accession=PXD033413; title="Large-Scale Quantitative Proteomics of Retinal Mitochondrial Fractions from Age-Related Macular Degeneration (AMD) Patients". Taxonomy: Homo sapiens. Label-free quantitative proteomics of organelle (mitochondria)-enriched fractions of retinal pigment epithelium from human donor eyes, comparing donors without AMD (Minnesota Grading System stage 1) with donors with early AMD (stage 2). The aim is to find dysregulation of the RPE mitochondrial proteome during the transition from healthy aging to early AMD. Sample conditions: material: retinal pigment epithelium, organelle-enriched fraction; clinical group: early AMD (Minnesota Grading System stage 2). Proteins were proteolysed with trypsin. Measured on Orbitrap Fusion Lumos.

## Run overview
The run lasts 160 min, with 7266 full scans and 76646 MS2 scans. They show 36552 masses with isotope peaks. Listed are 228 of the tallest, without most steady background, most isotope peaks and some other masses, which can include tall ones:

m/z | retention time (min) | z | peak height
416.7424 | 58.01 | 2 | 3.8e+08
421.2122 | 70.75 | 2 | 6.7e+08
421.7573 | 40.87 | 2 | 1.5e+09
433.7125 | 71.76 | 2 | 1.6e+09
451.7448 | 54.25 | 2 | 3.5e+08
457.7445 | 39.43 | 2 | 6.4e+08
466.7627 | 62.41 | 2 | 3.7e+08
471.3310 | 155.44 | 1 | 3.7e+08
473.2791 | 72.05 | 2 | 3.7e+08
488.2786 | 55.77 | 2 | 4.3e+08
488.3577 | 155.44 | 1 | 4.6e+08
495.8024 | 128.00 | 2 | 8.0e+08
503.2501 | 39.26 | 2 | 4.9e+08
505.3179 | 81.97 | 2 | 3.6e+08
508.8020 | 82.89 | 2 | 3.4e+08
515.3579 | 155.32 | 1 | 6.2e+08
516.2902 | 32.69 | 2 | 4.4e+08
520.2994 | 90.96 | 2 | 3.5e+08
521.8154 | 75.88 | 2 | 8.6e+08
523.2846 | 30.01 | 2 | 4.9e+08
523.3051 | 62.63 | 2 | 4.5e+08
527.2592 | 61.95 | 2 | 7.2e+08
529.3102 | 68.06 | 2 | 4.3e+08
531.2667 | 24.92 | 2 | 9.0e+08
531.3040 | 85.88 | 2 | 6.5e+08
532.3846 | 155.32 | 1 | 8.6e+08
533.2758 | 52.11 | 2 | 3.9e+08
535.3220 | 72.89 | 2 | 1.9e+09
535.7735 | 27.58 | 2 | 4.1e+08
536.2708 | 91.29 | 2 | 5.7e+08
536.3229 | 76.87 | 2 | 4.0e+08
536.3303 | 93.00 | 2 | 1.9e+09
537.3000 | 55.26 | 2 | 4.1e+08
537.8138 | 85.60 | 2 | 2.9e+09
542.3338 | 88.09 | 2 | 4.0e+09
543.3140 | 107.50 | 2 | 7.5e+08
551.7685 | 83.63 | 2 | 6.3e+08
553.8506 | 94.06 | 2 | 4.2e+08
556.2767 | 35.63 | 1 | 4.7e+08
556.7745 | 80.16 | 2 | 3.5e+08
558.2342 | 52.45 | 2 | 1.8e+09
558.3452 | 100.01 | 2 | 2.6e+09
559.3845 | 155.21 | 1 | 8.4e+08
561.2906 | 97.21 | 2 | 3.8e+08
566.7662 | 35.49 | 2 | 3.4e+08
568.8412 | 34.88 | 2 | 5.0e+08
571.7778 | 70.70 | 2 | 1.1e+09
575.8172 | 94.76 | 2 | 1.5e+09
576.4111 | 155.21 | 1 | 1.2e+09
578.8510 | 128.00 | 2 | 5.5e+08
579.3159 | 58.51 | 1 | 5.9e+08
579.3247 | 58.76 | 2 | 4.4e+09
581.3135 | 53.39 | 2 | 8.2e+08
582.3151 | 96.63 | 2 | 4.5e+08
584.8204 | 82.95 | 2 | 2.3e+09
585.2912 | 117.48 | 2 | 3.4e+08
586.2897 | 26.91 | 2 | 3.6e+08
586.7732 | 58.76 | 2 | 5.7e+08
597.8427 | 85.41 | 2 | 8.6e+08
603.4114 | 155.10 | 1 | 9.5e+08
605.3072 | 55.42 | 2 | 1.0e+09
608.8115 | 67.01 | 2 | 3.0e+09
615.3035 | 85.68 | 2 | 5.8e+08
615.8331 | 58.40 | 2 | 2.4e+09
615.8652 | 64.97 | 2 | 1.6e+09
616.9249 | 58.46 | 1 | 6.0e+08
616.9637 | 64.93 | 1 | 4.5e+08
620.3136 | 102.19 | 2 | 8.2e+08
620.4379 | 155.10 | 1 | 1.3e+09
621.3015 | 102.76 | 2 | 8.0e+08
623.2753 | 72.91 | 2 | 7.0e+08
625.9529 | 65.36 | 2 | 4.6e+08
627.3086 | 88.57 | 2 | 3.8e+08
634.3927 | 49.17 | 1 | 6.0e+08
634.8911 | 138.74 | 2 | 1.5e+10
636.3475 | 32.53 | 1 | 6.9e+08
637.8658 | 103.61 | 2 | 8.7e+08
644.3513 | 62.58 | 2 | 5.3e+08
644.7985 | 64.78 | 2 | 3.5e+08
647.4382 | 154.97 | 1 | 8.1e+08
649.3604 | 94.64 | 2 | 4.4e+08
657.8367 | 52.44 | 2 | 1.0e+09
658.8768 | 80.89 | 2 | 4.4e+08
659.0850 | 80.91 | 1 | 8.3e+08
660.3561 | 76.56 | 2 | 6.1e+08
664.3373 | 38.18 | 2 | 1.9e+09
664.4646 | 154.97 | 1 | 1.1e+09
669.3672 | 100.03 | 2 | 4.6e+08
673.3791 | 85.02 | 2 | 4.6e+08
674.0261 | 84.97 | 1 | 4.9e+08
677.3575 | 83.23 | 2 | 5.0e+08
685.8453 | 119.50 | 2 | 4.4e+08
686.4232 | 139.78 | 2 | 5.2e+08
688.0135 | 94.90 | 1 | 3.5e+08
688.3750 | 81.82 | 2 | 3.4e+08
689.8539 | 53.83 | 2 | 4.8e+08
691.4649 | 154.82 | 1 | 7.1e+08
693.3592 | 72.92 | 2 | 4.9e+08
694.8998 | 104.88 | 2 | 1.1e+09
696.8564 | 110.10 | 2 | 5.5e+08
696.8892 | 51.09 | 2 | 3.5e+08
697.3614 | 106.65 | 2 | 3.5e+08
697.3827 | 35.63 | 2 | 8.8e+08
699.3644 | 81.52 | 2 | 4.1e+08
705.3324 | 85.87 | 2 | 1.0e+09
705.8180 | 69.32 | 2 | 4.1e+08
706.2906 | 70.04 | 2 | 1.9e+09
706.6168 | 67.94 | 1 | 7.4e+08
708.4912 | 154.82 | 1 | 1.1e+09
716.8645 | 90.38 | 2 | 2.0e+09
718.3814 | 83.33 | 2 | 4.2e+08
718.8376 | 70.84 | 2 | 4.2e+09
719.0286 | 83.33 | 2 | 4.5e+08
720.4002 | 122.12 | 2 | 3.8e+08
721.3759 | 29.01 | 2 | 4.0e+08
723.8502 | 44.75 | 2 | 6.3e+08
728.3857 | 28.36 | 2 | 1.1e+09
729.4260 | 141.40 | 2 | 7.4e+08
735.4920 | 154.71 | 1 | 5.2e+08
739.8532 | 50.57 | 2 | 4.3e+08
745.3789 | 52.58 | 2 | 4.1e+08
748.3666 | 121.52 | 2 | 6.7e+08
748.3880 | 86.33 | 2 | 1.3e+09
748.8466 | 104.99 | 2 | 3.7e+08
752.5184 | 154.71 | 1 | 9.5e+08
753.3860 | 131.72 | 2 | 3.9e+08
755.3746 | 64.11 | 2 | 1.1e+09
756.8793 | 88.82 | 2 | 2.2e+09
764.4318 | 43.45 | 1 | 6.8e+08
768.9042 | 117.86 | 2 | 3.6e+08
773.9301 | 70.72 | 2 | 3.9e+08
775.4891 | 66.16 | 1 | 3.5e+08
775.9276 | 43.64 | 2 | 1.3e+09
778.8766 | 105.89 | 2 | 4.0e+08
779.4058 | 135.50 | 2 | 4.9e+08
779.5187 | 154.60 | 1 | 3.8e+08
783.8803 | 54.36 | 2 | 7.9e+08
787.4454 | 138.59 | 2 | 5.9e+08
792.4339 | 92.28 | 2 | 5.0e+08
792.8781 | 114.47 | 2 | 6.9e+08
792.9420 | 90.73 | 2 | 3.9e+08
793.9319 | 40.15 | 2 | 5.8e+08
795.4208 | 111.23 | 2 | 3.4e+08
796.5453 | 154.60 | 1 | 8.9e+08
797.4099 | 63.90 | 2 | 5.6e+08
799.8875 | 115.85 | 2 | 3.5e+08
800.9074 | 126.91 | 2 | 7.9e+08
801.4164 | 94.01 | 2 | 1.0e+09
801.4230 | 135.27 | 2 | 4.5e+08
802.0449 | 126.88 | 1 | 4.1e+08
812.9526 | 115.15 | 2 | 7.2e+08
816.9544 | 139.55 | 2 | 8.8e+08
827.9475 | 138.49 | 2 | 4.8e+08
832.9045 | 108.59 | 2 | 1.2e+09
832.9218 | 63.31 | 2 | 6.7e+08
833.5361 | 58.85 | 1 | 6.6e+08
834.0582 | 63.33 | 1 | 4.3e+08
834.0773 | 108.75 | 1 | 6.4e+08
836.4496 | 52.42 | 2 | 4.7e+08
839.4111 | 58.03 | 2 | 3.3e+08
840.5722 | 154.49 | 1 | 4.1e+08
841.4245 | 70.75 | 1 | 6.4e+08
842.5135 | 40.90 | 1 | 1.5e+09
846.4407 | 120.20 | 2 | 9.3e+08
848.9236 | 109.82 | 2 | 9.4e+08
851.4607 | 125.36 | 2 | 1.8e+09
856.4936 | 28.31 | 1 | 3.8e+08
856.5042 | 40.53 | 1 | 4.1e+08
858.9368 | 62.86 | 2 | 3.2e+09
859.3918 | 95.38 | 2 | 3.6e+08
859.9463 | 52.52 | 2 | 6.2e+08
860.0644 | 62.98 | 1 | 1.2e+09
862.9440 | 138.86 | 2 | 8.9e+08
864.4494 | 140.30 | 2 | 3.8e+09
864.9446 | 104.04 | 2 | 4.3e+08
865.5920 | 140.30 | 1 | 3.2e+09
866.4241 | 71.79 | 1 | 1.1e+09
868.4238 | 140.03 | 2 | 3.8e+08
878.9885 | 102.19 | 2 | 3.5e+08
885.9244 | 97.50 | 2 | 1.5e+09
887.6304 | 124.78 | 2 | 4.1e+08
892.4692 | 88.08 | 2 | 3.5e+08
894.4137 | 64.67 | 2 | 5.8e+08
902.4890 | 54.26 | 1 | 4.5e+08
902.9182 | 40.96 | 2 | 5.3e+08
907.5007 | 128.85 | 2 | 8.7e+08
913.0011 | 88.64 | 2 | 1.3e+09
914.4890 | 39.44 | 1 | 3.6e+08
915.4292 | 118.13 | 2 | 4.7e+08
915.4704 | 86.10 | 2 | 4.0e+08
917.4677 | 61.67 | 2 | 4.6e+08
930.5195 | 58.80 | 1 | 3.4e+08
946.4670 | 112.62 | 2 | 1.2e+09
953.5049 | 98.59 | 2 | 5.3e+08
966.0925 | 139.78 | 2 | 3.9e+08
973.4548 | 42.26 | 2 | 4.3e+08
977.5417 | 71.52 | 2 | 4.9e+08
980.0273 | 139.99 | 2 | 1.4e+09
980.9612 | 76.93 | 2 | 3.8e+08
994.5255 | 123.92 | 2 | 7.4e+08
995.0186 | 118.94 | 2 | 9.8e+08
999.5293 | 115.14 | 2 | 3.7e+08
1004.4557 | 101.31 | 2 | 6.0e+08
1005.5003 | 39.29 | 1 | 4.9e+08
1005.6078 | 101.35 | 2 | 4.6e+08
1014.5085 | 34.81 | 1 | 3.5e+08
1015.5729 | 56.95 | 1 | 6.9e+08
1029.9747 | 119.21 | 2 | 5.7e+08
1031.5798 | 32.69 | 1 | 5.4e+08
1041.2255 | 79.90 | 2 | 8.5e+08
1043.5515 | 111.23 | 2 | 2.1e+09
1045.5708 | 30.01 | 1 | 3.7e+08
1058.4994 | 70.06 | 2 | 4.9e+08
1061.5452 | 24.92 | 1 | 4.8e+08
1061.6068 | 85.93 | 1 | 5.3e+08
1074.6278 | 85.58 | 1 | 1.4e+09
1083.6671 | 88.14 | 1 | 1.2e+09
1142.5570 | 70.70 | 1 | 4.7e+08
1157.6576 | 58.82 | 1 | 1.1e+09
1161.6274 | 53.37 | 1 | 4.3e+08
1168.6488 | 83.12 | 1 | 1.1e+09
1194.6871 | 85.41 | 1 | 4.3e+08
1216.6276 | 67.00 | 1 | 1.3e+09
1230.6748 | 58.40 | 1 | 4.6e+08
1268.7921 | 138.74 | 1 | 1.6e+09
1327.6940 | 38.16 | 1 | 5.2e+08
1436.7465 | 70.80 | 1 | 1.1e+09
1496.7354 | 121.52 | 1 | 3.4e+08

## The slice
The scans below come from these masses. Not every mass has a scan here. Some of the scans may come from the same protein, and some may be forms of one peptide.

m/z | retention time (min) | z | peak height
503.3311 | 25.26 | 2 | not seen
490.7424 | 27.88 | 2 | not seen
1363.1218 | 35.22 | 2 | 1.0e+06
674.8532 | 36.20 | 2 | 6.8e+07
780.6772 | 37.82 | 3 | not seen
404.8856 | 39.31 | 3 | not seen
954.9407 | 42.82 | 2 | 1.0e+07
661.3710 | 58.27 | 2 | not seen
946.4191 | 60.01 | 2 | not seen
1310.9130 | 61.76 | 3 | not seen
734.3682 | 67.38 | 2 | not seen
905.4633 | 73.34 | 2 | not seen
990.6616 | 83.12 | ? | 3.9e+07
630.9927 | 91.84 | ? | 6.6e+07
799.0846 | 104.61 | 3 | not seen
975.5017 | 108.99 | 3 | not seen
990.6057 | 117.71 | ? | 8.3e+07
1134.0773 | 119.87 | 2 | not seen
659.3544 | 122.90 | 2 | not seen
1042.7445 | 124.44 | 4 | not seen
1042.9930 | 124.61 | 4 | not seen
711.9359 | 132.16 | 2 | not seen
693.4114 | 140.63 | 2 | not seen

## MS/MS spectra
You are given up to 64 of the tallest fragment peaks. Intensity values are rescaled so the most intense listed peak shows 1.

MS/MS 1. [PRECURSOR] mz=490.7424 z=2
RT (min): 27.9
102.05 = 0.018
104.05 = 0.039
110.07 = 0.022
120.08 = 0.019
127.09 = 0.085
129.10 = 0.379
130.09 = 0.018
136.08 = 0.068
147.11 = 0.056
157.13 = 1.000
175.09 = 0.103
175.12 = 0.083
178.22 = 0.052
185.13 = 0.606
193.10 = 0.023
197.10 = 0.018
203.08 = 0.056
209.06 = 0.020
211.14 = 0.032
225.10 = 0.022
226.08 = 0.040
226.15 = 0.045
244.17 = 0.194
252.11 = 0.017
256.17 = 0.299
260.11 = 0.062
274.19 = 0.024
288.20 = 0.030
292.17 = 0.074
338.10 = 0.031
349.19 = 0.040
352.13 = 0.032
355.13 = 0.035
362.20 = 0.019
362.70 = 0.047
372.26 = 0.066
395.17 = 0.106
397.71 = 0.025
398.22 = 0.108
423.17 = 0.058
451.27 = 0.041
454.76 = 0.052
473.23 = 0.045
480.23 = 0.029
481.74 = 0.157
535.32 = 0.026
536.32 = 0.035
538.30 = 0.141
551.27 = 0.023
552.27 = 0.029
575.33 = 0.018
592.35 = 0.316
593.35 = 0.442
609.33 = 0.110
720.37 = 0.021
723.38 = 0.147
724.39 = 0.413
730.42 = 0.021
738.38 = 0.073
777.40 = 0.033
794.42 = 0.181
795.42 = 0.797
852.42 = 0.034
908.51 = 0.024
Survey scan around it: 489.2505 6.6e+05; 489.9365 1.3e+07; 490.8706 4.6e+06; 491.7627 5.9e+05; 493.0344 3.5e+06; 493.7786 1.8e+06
Assigned peaks: y1 +R (175.12); y2 +L (288.20); y3 +Y (451.27); y4 +S (538.30); y5 +A (609.33); y6 +E (738.38); y7 +N (852.42); y6-H2O (720.37); b2-H2O (225.10); b2-NH3 (226.08); b3-NH3 (355.13); p-H2O 2+ (481.74); imm(E) (102.05); imm(Y) (136.08)
Suggested sequence: QNEASYLR - 0.90
From: Rab effector MyRIP (MYRIP, Q8NFW9)
Likely co-fragmented peptide: ALAMGYKPK (2+, m/z 489.77): y1 (147.11); b2 (185.13); y2 (244.17); b3 (256.17); y3 (372.26); y4 (535.32); y5 (592.35); y6 (723.38); y7 (794.42)

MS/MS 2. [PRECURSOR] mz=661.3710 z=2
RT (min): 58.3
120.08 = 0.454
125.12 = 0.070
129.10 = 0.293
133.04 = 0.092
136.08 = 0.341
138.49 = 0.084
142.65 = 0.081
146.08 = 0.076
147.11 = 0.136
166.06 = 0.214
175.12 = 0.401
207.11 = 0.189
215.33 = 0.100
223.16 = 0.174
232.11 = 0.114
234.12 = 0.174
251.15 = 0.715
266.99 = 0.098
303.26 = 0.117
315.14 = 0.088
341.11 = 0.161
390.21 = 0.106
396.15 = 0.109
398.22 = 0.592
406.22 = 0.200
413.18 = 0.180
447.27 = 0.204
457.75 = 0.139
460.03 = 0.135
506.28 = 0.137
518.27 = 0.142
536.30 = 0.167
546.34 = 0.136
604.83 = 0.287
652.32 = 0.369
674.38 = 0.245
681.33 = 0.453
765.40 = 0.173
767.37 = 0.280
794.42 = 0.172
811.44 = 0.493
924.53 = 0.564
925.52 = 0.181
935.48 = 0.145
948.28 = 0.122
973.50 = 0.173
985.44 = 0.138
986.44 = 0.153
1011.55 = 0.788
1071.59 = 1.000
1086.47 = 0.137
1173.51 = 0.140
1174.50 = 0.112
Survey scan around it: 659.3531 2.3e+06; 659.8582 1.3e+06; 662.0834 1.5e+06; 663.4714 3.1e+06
Assigned peaks: y1 +R (175.12); y6 (674.38); y7 +H (811.44); y7 2+ (406.22); y8 +L (924.53); y9 +F (1071.59); y9 2+ (536.30); y10 2+ +H (604.83); b2 +LH (251.15); b3 +F (398.22); y7-NH3 (794.42); a2 (223.16); imm(F) (120.08)
Suggested sequence: LHFLHSDLALR - 0.99
From: Serine/threonine-protein kinase LMTK2 (LMTK2, Q8IWU2)

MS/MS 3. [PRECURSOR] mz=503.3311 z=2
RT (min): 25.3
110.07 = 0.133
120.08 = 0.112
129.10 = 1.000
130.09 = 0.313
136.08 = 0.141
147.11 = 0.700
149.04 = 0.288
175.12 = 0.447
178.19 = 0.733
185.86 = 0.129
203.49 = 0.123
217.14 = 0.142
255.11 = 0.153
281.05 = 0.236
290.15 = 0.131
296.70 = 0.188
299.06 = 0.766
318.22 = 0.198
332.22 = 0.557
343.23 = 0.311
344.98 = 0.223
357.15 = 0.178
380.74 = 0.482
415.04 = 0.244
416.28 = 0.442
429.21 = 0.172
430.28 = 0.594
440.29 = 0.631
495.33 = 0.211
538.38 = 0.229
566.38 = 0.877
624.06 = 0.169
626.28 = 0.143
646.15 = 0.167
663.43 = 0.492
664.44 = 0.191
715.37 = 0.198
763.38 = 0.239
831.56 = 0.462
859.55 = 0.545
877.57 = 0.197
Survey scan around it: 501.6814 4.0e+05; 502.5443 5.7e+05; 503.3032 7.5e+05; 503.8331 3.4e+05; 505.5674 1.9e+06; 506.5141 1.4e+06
Assigned peaks: y1 +K (147.11); y3 +PV (343.23); y4 +P (440.29); b5 (566.38); b6 +P (663.43); b6 2+ (332.22); b7 2+ +P (380.74); b8 +V (859.55); b8 2+ (430.28); y1-H2O (129.10); y1-NH3 (130.09); a5 (538.38)
Suggested sequence: RKLPAPPVK - 0.95
From: Rab effector MyRIP (MYRIP, Q8NFW9)

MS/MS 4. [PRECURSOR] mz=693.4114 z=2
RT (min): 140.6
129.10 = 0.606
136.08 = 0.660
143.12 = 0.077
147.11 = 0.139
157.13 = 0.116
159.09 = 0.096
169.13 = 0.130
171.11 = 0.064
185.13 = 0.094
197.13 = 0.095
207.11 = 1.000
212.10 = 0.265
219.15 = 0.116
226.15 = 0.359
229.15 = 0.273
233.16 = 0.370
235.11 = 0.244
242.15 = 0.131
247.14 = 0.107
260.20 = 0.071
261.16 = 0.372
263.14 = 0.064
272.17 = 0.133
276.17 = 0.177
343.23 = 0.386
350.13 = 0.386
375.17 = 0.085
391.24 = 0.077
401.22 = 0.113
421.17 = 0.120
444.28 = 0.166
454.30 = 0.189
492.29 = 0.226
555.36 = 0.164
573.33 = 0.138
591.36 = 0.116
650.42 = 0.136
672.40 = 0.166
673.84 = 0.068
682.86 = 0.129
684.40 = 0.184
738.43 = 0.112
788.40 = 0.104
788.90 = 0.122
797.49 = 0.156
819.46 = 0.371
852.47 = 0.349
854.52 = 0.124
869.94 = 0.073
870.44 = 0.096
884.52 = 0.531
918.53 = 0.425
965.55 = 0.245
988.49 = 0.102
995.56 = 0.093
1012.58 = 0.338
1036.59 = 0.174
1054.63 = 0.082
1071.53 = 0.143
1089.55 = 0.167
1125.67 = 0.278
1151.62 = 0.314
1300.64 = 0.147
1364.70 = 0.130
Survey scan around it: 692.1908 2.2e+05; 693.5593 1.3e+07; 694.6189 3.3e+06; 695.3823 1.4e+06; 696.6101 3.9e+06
Assigned peaks: y2 +PR (272.17); y5 +GLL (555.36); y6 +E (684.40); y7 +L (797.49); y8 +S (884.52); y9 +Q (1012.58); y10 +I (1125.67); b2 +LF (261.16); y9-NH3 (995.56); a2 (233.16)
Suggested sequence: LFIQSLEGLLPR - 0.98
From: Brefeldin A-inhibited guanine nucleotide-exchange protein 3 (ARFGEF3, Q5TH69)
Likely co-fragmented peptide: FKPSYVHSFGLTPNYIVFVETPVK (4+, m/z 693.12): y1 (147.11); b2 (276.17); y3 (343.23); y4 (444.28); y5 (573.33); y6 (672.40); y7 (819.46); y8 (918.53); b12 (1364.70)

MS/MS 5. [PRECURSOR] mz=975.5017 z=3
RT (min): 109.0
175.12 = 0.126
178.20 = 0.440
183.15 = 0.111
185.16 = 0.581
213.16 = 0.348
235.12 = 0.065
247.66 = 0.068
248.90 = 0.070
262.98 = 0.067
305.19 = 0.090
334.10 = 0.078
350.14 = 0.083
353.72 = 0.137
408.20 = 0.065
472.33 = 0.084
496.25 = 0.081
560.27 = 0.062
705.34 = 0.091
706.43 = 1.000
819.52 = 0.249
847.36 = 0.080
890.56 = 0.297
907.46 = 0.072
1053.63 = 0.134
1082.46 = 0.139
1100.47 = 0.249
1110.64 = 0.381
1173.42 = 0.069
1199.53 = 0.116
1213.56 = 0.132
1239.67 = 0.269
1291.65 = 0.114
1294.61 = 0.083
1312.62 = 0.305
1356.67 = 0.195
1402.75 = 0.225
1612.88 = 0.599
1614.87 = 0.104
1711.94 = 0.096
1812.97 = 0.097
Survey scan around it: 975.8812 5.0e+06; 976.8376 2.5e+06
Assigned peaks: no assignments
Suggested sequence: no reliable match

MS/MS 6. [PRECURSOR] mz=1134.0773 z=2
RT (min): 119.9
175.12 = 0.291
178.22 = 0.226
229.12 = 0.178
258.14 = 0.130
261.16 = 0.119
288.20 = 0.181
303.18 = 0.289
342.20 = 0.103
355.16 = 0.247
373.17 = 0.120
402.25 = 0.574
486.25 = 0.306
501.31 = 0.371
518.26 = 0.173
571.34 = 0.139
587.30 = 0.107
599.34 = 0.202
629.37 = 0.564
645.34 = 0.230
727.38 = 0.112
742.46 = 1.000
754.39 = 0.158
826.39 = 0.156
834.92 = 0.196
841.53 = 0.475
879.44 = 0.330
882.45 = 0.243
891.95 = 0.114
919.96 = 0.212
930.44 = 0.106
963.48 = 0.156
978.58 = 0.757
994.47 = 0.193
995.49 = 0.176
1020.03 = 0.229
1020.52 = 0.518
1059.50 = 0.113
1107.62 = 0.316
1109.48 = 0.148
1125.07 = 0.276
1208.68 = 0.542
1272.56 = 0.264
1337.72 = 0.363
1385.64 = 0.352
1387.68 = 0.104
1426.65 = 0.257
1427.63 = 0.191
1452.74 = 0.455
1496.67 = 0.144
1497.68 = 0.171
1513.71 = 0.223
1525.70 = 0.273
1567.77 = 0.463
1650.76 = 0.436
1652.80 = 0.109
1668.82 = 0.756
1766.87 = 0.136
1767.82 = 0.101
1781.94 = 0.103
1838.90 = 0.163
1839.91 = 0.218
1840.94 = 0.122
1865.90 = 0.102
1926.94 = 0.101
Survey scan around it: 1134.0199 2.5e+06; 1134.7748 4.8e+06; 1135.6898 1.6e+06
Assigned peaks: y1 +R (175.12); y2 +Q (303.18); y3 +V (402.25); y4 +V (501.31); y5 +Q (629.37); y6 +L (742.46); y7 +V (841.53); y8 +H (978.58); y9 +E (1107.62); y10 +T (1208.68); y11 +E (1337.72); y12 +D (1452.74); y13 +D (1567.77); y14 +T (1668.82); y14 2+ (834.92); y16 2+ +GL (919.96); y17 2+ +S (963.48); y18 2+ +L (1020.03); b2 +LD (229.12); b3 +L (342.20); b5 +SG (486.25); b6 +L (599.34); b9 +TDD (930.44); b10 +E (1059.50); b13 +TEH (1426.65); b14 +V (1525.70); b17 +LQV (1865.90); y14-NH3 2+ (826.39); y15-H2O 2+ (882.45); p-H2O 2+ (1125.07); int. LSG (258.14); int. DLSG (373.17); y18 2+ iso1 (1020.52)
Suggested sequence: LDLSGLTDDETEHVLQVVQR - 0.99
From: Rab effector MyRIP (MYRIP, Q8NFW9)

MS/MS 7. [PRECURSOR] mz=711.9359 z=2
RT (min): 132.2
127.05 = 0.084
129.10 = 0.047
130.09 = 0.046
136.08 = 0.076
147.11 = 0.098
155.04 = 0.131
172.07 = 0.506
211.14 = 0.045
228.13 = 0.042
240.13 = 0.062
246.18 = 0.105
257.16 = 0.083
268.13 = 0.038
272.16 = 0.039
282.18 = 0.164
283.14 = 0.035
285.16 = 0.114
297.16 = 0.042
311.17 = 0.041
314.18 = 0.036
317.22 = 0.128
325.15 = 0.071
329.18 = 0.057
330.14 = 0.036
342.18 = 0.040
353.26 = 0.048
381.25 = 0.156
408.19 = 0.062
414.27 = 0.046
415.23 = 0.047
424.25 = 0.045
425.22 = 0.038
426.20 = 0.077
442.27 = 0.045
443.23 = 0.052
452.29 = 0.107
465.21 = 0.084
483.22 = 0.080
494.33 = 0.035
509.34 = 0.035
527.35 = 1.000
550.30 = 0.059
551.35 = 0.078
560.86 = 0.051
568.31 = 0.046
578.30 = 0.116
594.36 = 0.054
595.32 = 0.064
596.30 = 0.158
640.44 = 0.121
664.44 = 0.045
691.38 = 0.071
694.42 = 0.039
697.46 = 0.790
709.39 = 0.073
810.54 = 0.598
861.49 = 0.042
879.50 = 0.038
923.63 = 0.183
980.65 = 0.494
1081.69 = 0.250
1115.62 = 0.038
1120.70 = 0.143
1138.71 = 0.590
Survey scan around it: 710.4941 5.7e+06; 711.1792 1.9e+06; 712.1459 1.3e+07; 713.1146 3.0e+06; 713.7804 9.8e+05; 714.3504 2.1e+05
Assigned peaks: y1 +K (147.11); y2 +V (246.18); y3 +A (317.22); y5 +PL (527.35); y6 +L (640.44); y7 +G (697.46); y8 +L (810.54); y9 +L (923.63); y10 +G (980.65); y11 +T (1081.69); y12 +G (1138.71); b2 +GN (172.07); b3 +I (285.16); b4 +G (342.18); b5 +T (443.23); y1-H2O (129.10); y1-NH3 (130.09); y12-H2O (1120.70); y12-H2O 2+ (560.86); b2-NH3 (155.04); b3-NH3 (268.13); b4-NH3 (325.15); b5-H2O (425.22); b5-NH3 (426.20); b6-NH3 (483.22); b7-H2O (595.32); b7-NH3 (596.30); b8-NH3 (709.39); b10-NH3 (879.50); a3 (257.16); a4 (314.18); a5 (415.23); int. LP (211.14); int. NI (228.13); int. IGT (272.16); int. PLA (282.18); int. IGTG (329.18); int. LGLP (381.25)
Suggested sequence: GNIGTGLLGLPLAVK - 0.98
From: Proton-coupled amino acid transporter 1 (SLC36A1, Q7Z2H8)

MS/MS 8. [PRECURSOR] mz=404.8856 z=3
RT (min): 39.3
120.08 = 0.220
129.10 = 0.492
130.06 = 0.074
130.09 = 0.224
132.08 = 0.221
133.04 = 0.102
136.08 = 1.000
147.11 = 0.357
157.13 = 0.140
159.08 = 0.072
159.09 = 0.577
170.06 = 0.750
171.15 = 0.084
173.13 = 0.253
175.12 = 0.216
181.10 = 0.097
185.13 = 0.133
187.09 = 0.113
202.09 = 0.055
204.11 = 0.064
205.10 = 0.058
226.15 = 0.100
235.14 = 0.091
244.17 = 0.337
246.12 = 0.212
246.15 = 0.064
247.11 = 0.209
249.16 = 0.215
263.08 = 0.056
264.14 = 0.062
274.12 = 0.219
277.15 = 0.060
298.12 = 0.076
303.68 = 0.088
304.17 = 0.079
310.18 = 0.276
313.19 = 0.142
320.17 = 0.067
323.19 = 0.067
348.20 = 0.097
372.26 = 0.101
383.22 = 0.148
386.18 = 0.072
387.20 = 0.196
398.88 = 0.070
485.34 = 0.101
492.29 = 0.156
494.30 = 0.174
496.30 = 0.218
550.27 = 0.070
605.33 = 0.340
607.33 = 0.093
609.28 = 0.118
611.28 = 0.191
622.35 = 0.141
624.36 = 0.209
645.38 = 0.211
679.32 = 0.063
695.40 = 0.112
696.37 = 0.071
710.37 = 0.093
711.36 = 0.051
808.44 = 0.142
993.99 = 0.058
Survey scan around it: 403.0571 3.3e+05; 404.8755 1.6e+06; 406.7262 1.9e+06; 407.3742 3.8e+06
Assigned peaks: y1 +K (147.11); y2 +P (244.17); y3 +K (372.26); y4 +L (485.34); y5 +C[+57.0215] (645.38); y5 2+ (323.19); y6 +Y (808.44); y1-H2O (129.10); y1-NH3 (130.09); y2-H2O (226.15); b2-H2O (274.12); b3-H2O (387.20); b4-H2O (550.27); a2 (264.14); p-H2O 3+ (398.88); imm(C(cam)) (133.04); imm(Y) (136.08)
Suggested sequence: QYLYC[+57.0215]LKPK - 0.99
From: Trafficking protein particle complex subunit 13 (TRAPPC13, A5PLN9)

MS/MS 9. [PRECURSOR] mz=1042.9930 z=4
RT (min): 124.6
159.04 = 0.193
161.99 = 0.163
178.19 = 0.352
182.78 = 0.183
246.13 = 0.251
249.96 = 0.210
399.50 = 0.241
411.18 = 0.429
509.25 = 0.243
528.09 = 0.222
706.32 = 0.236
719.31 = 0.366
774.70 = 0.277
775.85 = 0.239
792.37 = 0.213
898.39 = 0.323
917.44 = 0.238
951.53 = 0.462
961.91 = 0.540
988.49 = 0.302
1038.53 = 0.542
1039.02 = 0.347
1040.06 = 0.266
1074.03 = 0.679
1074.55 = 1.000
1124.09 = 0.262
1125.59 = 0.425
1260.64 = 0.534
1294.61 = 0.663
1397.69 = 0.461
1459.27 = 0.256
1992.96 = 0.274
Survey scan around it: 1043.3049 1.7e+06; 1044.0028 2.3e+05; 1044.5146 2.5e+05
Assigned peaks: y11 (1260.64); y12 +H (1397.69); y19 2+ (1038.53); y20 2+ +A (1074.03); b3 +C[+57.0215]IH (411.18); b13 2+ (719.31); b14 2+ +L (775.85); b17 2+ +EDQ (961.91); a2 (246.13)
Suggested sequence: C[+57.0215]IHSGTDETHLADLEDQVATAAAQVHHAELQISDIESR with an M+1 precursor - 0.30; C[+57.0215]IHSGTDETHLADLEDQVATAAAQ[+0.9840]VHHAELQISDIESR - 0.25; other - 0.45
Deamidation and a 13C precursor both add about 1 Da.
From: Rab effector MyRIP (MYRIP, Q8NFW9), if the peptide is right

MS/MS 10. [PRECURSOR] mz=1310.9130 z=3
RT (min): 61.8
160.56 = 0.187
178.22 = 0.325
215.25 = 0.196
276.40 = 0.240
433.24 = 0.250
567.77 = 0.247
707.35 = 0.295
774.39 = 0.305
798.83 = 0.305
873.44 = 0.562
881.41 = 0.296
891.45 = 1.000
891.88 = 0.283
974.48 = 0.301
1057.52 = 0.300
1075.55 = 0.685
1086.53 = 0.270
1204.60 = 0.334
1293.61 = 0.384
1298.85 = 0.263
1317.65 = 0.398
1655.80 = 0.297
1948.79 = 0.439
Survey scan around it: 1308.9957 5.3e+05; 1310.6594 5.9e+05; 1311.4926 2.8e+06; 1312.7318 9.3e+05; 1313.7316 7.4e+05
Assigned peaks: y6 (707.35); y8 +SS (881.41); b13 2+ (798.83); b15 2+ +VS (891.88); y12-H2O (1317.65)
Suggested sequence: LRNEDYHDYSSTDVSPEESPSEGLNNLSSPGSYQR with an M+1 precursor - 0.60; other - 0.40
From: Proton-coupled amino acid transporter 1 (SLC36A1, Q7Z2H8), if the peptide is right

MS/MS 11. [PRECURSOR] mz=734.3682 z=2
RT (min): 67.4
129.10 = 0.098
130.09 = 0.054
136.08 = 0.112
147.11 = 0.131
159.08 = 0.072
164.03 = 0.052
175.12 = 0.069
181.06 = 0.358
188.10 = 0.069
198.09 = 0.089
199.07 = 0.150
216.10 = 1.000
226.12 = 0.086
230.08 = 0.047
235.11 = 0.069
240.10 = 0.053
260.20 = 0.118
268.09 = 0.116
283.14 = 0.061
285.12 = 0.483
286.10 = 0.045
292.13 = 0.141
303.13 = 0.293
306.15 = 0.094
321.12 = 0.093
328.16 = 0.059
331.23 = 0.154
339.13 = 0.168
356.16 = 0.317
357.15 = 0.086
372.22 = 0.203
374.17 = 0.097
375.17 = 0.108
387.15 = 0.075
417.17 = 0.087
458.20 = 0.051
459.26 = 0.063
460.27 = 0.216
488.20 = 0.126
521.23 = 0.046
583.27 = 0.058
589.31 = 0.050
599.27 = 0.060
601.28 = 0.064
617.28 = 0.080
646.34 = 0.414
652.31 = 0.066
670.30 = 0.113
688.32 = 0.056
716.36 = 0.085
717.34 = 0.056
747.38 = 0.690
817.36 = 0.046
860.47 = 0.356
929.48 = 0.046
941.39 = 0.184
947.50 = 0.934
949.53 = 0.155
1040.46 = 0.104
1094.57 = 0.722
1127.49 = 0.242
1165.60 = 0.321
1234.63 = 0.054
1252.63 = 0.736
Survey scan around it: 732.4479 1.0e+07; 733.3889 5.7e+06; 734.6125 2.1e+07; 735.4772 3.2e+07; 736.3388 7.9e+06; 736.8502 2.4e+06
Assigned peaks: y1 +K (147.11); y2 +L (260.20); y3 +A (331.23); y4 +E (460.27); y5 +E (589.31); y6 +G (646.34); y7 +T (747.38); y8 +I (860.47); y9 +S (947.50); y10 +F (1094.57); y11 +A (1165.60); y12 +S (1252.63); b2 +SQ (216.10); b3 +S (303.13); b4 +A (374.17); b5 +F (521.23); y1-H2O (129.10); y1-NH3 (130.09); y9-H2O (929.48); y12-H2O (1234.63); b2-H2O (198.09); b2-NH3 (199.07); b3-H2O (285.12); b3-NH3 (286.10); b4-H2O (356.16); a2 (188.10); int. SA (159.08); int. FS (235.11); int. GEEA (387.15)
Suggested sequence: SQSAFSITGEEALK - 0.99
From: Rab effector MyRIP (MYRIP, Q8NFW9)

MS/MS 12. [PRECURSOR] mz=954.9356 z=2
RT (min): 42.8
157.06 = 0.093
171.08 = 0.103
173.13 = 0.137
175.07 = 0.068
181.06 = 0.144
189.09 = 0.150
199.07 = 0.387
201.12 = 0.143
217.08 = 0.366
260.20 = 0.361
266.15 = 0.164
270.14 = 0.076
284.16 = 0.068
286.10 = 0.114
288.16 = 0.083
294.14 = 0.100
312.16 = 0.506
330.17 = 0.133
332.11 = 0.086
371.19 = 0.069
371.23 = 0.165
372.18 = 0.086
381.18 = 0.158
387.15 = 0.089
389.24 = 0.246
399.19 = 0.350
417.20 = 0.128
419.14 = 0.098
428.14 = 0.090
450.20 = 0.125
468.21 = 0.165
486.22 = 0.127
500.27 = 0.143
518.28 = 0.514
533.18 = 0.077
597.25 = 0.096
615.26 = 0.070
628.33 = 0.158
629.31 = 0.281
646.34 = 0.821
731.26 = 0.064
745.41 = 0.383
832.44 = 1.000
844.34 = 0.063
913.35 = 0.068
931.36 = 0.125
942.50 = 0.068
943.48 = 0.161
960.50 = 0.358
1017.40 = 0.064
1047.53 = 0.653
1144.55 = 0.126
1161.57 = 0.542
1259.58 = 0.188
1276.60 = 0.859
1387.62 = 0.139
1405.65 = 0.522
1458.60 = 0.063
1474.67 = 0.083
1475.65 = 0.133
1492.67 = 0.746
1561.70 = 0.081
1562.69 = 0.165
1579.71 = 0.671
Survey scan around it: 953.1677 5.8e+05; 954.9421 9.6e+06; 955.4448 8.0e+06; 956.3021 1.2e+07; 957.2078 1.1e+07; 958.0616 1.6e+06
Assigned peaks: y2 +LK (260.20); y3 +E (389.24); y4 +E (518.28); y5 +Q (646.34); y6 +V (745.41); y7 +S (832.44); y8 +Q (960.50); y9 +S (1047.53); y10 +N (1161.57); y11 +D (1276.60); y12 +E (1405.65); y13 +S (1492.67); y14 +S (1579.71); b2 +ES (217.08); b3 +L (330.17); b4 +S (417.20); y3-H2O (371.23); y4-H2O (500.27); y5-H2O (628.33); y5-NH3 (629.31); y8-H2O (942.50); y8-NH3 (943.48); y10-NH3 (1144.55); y11-NH3 (1259.58); y12-H2O (1387.62); y13-H2O (1474.67); y13-NH3 (1475.65); y14-H2O (1561.70); y14-NH3 (1562.69); b2-H2O (199.07); b3-H2O (312.16); b4-H2O (399.19); b5-H2O (486.22); b6-H2O (615.26); b8-H2O (844.34); b9-H2O (931.36); a2 (189.09); int. SS-H2O (157.06); int. SL-CO (173.13); int. SS (175.07); int. SL (201.12); int. SLS-H2O (270.14); int. SLS (288.16); int. SED (332.11); int. EEL (372.18); int. QEE (387.15); int. SSED (419.14)
Suggested sequence: ESLSSEDNSQSVQEELK - 0.99
From: Rab effector MyRIP (MYRIP, Q8NFW9)

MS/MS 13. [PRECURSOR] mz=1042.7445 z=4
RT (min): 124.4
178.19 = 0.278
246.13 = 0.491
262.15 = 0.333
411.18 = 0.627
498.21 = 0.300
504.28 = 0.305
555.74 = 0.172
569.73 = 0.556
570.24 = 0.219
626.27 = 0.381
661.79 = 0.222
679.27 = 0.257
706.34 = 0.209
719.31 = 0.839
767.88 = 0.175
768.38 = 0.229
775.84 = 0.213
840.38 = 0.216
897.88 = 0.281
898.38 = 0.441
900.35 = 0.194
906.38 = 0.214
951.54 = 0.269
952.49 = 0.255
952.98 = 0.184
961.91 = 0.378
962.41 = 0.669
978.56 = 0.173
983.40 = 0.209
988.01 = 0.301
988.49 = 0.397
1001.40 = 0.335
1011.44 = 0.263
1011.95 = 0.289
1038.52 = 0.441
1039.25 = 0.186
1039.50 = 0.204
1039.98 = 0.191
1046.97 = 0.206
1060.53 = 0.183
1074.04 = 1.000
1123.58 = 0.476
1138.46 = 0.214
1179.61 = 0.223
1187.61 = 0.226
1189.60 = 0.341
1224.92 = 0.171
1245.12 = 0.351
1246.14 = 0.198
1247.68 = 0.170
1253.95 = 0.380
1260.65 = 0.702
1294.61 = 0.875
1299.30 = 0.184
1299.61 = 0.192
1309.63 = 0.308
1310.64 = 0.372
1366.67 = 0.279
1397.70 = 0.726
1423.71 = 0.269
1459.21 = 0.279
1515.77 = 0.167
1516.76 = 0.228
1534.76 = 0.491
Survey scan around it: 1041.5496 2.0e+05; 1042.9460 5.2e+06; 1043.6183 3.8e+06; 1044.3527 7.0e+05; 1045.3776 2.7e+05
Assigned peaks: y2 +SR (262.15); y4 +IE (504.28); y6 +SD (706.34); y10 (1189.60); y11 +A (1260.65); y12 +H (1397.70); y13 +H (1534.76); y13 2+ (767.88); y17 2+ (952.49); y18 2+ +A (988.01); y19 2+ +T (1038.52); y20 2+ +A (1074.04); y21 2+ +V (1123.58); y22 2+ +Q (1187.61); y23 2+ +D (1245.12); y24 2+ +E (1309.63); y26 2+ +DL (1423.71); y27 2+ +A (1459.21); y28 2+ +L (1515.77); b3 +C[+57.0215]IH (411.18); b4 +S (498.21); b8 (900.35); b9 +T (1001.40); b10 +H (1138.46); b10 2+ (569.73); b11 2+ +L (626.27); b12 2+ +A (661.79); b13 2+ +D (719.31); b14 2+ +L (775.84); b15 2+ +E (840.38); b16 2+ +D (897.88); b17 2+ +Q (961.91); b18 2+ +V (1011.44); b19 2+ +A (1046.97); y13-H2O (1516.76); b9-H2O (983.40); a2 (246.13); y13 2+ iso1 (768.38); b16 2+ iso1 (898.38); b17 2+ iso1 (962.41)
Suggested sequence: C[+57.0215]IHSGTDETHLADLEDQVATAAAQVHHAELQISDIESR - 0.99
From: Rab effector MyRIP (MYRIP, Q8NFW9)

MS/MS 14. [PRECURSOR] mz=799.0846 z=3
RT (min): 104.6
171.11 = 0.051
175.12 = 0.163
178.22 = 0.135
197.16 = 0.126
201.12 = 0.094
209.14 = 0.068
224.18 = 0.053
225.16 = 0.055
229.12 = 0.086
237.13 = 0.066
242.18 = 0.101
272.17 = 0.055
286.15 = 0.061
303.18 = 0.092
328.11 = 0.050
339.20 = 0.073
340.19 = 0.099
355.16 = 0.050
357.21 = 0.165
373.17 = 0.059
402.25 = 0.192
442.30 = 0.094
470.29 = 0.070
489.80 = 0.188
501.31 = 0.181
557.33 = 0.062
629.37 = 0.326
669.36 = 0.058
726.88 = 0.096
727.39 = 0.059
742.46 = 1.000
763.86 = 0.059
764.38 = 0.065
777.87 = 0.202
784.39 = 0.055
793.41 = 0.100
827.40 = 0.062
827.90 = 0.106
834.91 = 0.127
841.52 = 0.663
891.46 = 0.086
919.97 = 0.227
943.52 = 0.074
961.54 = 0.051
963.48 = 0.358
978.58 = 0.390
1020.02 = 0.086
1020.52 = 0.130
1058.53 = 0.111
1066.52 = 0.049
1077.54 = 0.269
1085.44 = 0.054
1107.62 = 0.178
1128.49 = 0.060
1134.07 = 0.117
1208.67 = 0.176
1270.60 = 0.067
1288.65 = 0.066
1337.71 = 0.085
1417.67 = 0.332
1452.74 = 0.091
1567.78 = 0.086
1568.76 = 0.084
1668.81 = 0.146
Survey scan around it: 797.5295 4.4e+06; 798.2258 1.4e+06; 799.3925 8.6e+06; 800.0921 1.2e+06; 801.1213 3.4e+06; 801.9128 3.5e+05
Relative to scan 6, this peptide measures about 128.09 Da heavier. Shared peaks include that scan's y11, y12, y13, y14, y14 2+, y16 2+, y17 2+ and y18 2+. Shifted by that mass: scan 6's b2 to 357.21 (b3 here), b3 to 470.29 (b4 here), b9 to 1058.53 (b10 here).
Assigned peaks: y1 +R (175.12); y2 +Q (303.18); y3 +V (402.25); y4 +V (501.31); y5 +Q (629.37); y6 +L (742.46); y7 +V (841.52); y8 +H (978.58); y8 2+ (489.80); y9 +E (1107.62); y10 +T (1208.67); y11 +E (1337.71); y11 2+ (669.36); y12 +D (1452.74); y12 2+ (726.88); y13 +D (1567.78); y13 2+ (784.39); y14 +T (1668.81); y14 2+ (834.91); y15 2+ +L (891.46); y16 2+ +G (919.97); y17 2+ +S (963.48); y18 2+ +L (1020.02); y19 2+ +D (1077.54); y20 2+ +L (1134.07); b2 +KL (242.18); b3 +D (357.21); b4 +L (470.29); b5 +S (557.33); b9 (943.52); b10 +D (1058.53); b13 +ETE (1417.67); b14 2+ +H (777.87); b15 2+ +V (827.40); y2-NH3 (286.15); y8-NH3 (961.54); b2-H2O (224.18); b2-NH3 (225.16); b3-H2O (339.20); b3-NH3 (340.19); b12-H2O (1270.60); a4 (442.30); p-NH3 3+ (793.41); int. GL (171.11); int. LS (201.12); int. HV-CO (209.14); int. LD (229.12); int. HV (237.13); int. DLSG (373.17); b15 2+ iso1 (827.90); y18 2+ iso1 (1020.52)
Suggested sequence: KLDLSGLTDDETEHVLQVVQR - 0.99
From: Rab effector MyRIP (MYRIP, Q8NFW9)

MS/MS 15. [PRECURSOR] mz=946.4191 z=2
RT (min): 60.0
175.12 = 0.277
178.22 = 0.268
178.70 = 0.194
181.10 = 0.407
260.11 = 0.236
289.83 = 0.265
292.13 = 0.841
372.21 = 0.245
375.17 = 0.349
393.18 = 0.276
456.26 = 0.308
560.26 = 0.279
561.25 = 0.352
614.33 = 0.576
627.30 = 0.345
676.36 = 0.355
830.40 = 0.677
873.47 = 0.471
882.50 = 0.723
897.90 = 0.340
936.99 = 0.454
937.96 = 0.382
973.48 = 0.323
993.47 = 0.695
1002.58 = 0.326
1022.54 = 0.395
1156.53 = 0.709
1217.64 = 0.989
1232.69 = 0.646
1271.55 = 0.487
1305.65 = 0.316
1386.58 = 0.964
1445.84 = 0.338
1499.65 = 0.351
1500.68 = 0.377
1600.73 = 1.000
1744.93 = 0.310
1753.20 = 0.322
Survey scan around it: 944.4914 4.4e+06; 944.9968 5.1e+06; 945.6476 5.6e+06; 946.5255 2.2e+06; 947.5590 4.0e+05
Assigned peaks: y1 +R (175.12); y4 +PSP (456.26); y6 +AS (614.33); y8 +TD (830.40); y9 +Y (993.47); y10 +Y (1156.53); y11 +D (1271.55); y12 +D (1386.58); y13 +I (1499.65); y14 +T (1600.73); b2 +YQ (292.13); b3 +T (393.18); b3-H2O (375.17)
Suggested sequence: YQTIDDYYTDASPSPR - 0.99
From: Phospholipase ABHD3 (ABHD3, Q8WU67)

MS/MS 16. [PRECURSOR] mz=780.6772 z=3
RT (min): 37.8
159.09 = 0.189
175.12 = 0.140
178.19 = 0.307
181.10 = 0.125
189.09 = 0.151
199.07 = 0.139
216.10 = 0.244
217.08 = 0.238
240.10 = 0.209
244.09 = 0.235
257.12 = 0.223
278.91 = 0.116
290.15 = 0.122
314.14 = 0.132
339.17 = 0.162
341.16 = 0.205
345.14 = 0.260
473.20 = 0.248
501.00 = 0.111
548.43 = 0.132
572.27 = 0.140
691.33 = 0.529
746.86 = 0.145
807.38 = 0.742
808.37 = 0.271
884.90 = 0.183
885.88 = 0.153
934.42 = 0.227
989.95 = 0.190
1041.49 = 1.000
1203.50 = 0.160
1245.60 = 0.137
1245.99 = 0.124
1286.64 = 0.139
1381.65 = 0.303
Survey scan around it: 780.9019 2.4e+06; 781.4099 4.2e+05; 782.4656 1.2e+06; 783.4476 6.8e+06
Assigned peaks: y7 (807.38); y9 +PH (1041.49); y12 +PGW (1381.65); y12 2+ (691.33); y15 2+ +EEE (884.90); y16 2+ +V (934.42); b2 +SE (217.08); b3 +Q (345.14); b4 +Q (473.20); b5 +V (572.27); y3-H2O 2+ (159.09); y13-H2O 2+ (746.86); y17-NH3 2+ (989.95); b2-H2O (199.07); a2 (189.09); int. QS (216.10); int. QQ (257.12); int. PGW (341.16)
Suggested sequence: SEQQVEEEPGWPHPQSC[+57.0215]STK - 0.90
From: Rab effector MyRIP (MYRIP, Q8NFW9)

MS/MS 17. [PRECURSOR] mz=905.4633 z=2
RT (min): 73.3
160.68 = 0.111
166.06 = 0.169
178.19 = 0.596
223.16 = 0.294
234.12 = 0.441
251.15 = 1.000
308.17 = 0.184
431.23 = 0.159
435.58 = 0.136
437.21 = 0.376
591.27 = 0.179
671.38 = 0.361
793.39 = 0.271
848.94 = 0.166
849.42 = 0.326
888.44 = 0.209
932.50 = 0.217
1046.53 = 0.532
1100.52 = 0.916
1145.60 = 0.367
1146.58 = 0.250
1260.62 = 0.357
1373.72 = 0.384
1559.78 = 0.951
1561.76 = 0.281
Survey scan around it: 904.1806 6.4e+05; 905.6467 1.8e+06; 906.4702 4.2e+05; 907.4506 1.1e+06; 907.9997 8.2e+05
Assigned peaks: y6 (671.38); y8 +FN (932.50); y9 +N (1046.53); y10 +V (1145.60); y11 +D (1260.62); y12 +L (1373.72); y14 +GE (1559.78); b2 +LH (251.15); b3 +G (308.17); b4 +E (437.21); a2 (223.16)
Suggested sequence: LHGELDVNFNPQLASR - 0.99
From: Rab effector MyRIP (MYRIP, Q8NFW9)

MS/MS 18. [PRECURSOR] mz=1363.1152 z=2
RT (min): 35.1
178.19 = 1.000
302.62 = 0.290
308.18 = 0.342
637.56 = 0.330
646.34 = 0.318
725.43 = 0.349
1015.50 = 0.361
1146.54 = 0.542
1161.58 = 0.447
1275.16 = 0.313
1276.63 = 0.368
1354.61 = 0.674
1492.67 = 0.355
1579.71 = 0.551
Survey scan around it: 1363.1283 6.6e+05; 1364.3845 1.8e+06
Relative to scan 12, this peptide measures about 816.36 Da heavier. Shared peaks include that scan's y5, y10, y11, y13 and y14. Shifted by that mass: that scan's b3 to 1146.54 (b10 here).
Assigned peaks: y5 (646.34); y10 (1161.58); y11 +D (1276.63); y13 +SE (1492.67); y14 +S (1579.71); b10 (1146.54); p-NH3 2+ (1354.61)
Suggested sequence: TESENQKESLSSEDNSQSVQEELK - 0.60; other - 0.40
From: Rab effector MyRIP (MYRIP, Q8NFW9), if the peptide is right

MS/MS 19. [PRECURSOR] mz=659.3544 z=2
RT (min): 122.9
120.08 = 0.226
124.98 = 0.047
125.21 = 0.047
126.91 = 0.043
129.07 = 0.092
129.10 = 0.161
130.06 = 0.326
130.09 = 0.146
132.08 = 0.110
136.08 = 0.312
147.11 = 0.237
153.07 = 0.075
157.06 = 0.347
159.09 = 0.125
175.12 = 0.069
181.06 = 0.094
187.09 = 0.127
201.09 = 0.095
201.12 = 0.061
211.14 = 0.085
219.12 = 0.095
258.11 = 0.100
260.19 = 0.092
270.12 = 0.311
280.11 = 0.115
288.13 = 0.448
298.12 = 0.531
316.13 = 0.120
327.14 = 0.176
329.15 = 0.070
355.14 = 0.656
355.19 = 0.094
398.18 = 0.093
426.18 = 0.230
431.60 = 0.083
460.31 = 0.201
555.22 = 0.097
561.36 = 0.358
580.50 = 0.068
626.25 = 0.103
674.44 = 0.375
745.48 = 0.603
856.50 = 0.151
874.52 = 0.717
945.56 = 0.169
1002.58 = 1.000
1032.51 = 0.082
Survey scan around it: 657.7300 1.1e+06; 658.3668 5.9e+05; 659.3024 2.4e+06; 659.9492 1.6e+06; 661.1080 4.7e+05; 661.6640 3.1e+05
Assigned peaks: y1 +K (147.11); y2 +I (260.19); y4 +SL (460.31); y5 +T (561.36); y6 +L (674.44); y7 +A (745.48); y8 +E (874.52); y9 +A (945.56); y10 +G (1002.58); b2 +EW (316.13); y1-H2O (129.10); y1-NH3 (130.09); b2-H2O (298.12); b3-H2O (355.14); b4-H2O (426.18); b5-H2O (555.22); b6-H2O (626.25); a2 (288.13); int. GA (129.07); int. AE (201.09); int. SL (201.12); int. GAE (258.11); int. GAEA (329.15); imm(W) (159.09)
Suggested sequence: EWGAEALTSLIK - 0.99
From: Protein MON2 homolog (MON2, Q7Z3U7)

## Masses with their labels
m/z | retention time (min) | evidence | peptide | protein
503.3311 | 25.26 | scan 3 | RKLPAPPVK | MYRIP
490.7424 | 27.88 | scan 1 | QNEASYLR | MYRIP
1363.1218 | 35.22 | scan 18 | TESENQKESLSSEDNSQSVQEELK (uncertain) | MYRIP, if the peptide is right
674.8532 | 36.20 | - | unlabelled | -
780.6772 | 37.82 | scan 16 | SEQQVEEEPGWPHPQSC[+57.0215]STK | MYRIP
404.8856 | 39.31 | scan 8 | QYLYC[+57.0215]LKPK | TRAPPC13
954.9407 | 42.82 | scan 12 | ESLSSEDNSQSVQEELK | MYRIP
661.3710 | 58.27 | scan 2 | LHFLHSDLALR | LMTK2
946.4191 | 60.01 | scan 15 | YQTIDDYYTDASPSPR | ABHD3
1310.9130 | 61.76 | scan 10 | LRNEDYHDYSSTDVSPEESPSEGLNNLSSPGSYQR with an M+1 precursor (uncertain) | SLC36A1, if the peptide is right
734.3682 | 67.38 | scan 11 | SQSAFSITGEEALK | MYRIP
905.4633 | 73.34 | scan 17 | LHGELDVNFNPQLASR | MYRIP
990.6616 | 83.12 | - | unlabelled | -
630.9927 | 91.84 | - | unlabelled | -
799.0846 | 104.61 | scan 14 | KLDLSGLTDDETEHVLQVVQR | MYRIP
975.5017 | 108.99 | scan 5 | unlabelled | -
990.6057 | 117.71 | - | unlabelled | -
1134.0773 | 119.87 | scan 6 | LDLSGLTDDETEHVLQVVQR | MYRIP
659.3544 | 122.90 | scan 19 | EWGAEALTSLIK | MON2
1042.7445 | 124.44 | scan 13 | C[+57.0215]IHSGTDETHLADLEDQVATAAAQVHHAELQISDIESR | MYRIP
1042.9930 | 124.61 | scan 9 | C[+57.0215]IHSGTDETHLADLEDQVATAAAQVHHAELQISDIESR with an M+1 precursor (only a guess) | MYRIP, if the peptide is right
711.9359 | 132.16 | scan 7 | GNIGTGLLGLPLAVK | SLC36A1
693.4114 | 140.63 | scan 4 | LFIQSLEGLLPR | ARFGEF3

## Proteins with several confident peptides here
- Scans 1, 3, 6, 11, 12, 13, 14, 16 and 17: 9 peptides of Rab effector MyRIP (MYRIP, Q8NFW9). These scans cover residues 4-24, 219-226, 252-271, 293-306, 490-505, 618-634, 724-761 and 801-809 of its 859 residues. Scans 9 and 18 may belong here too.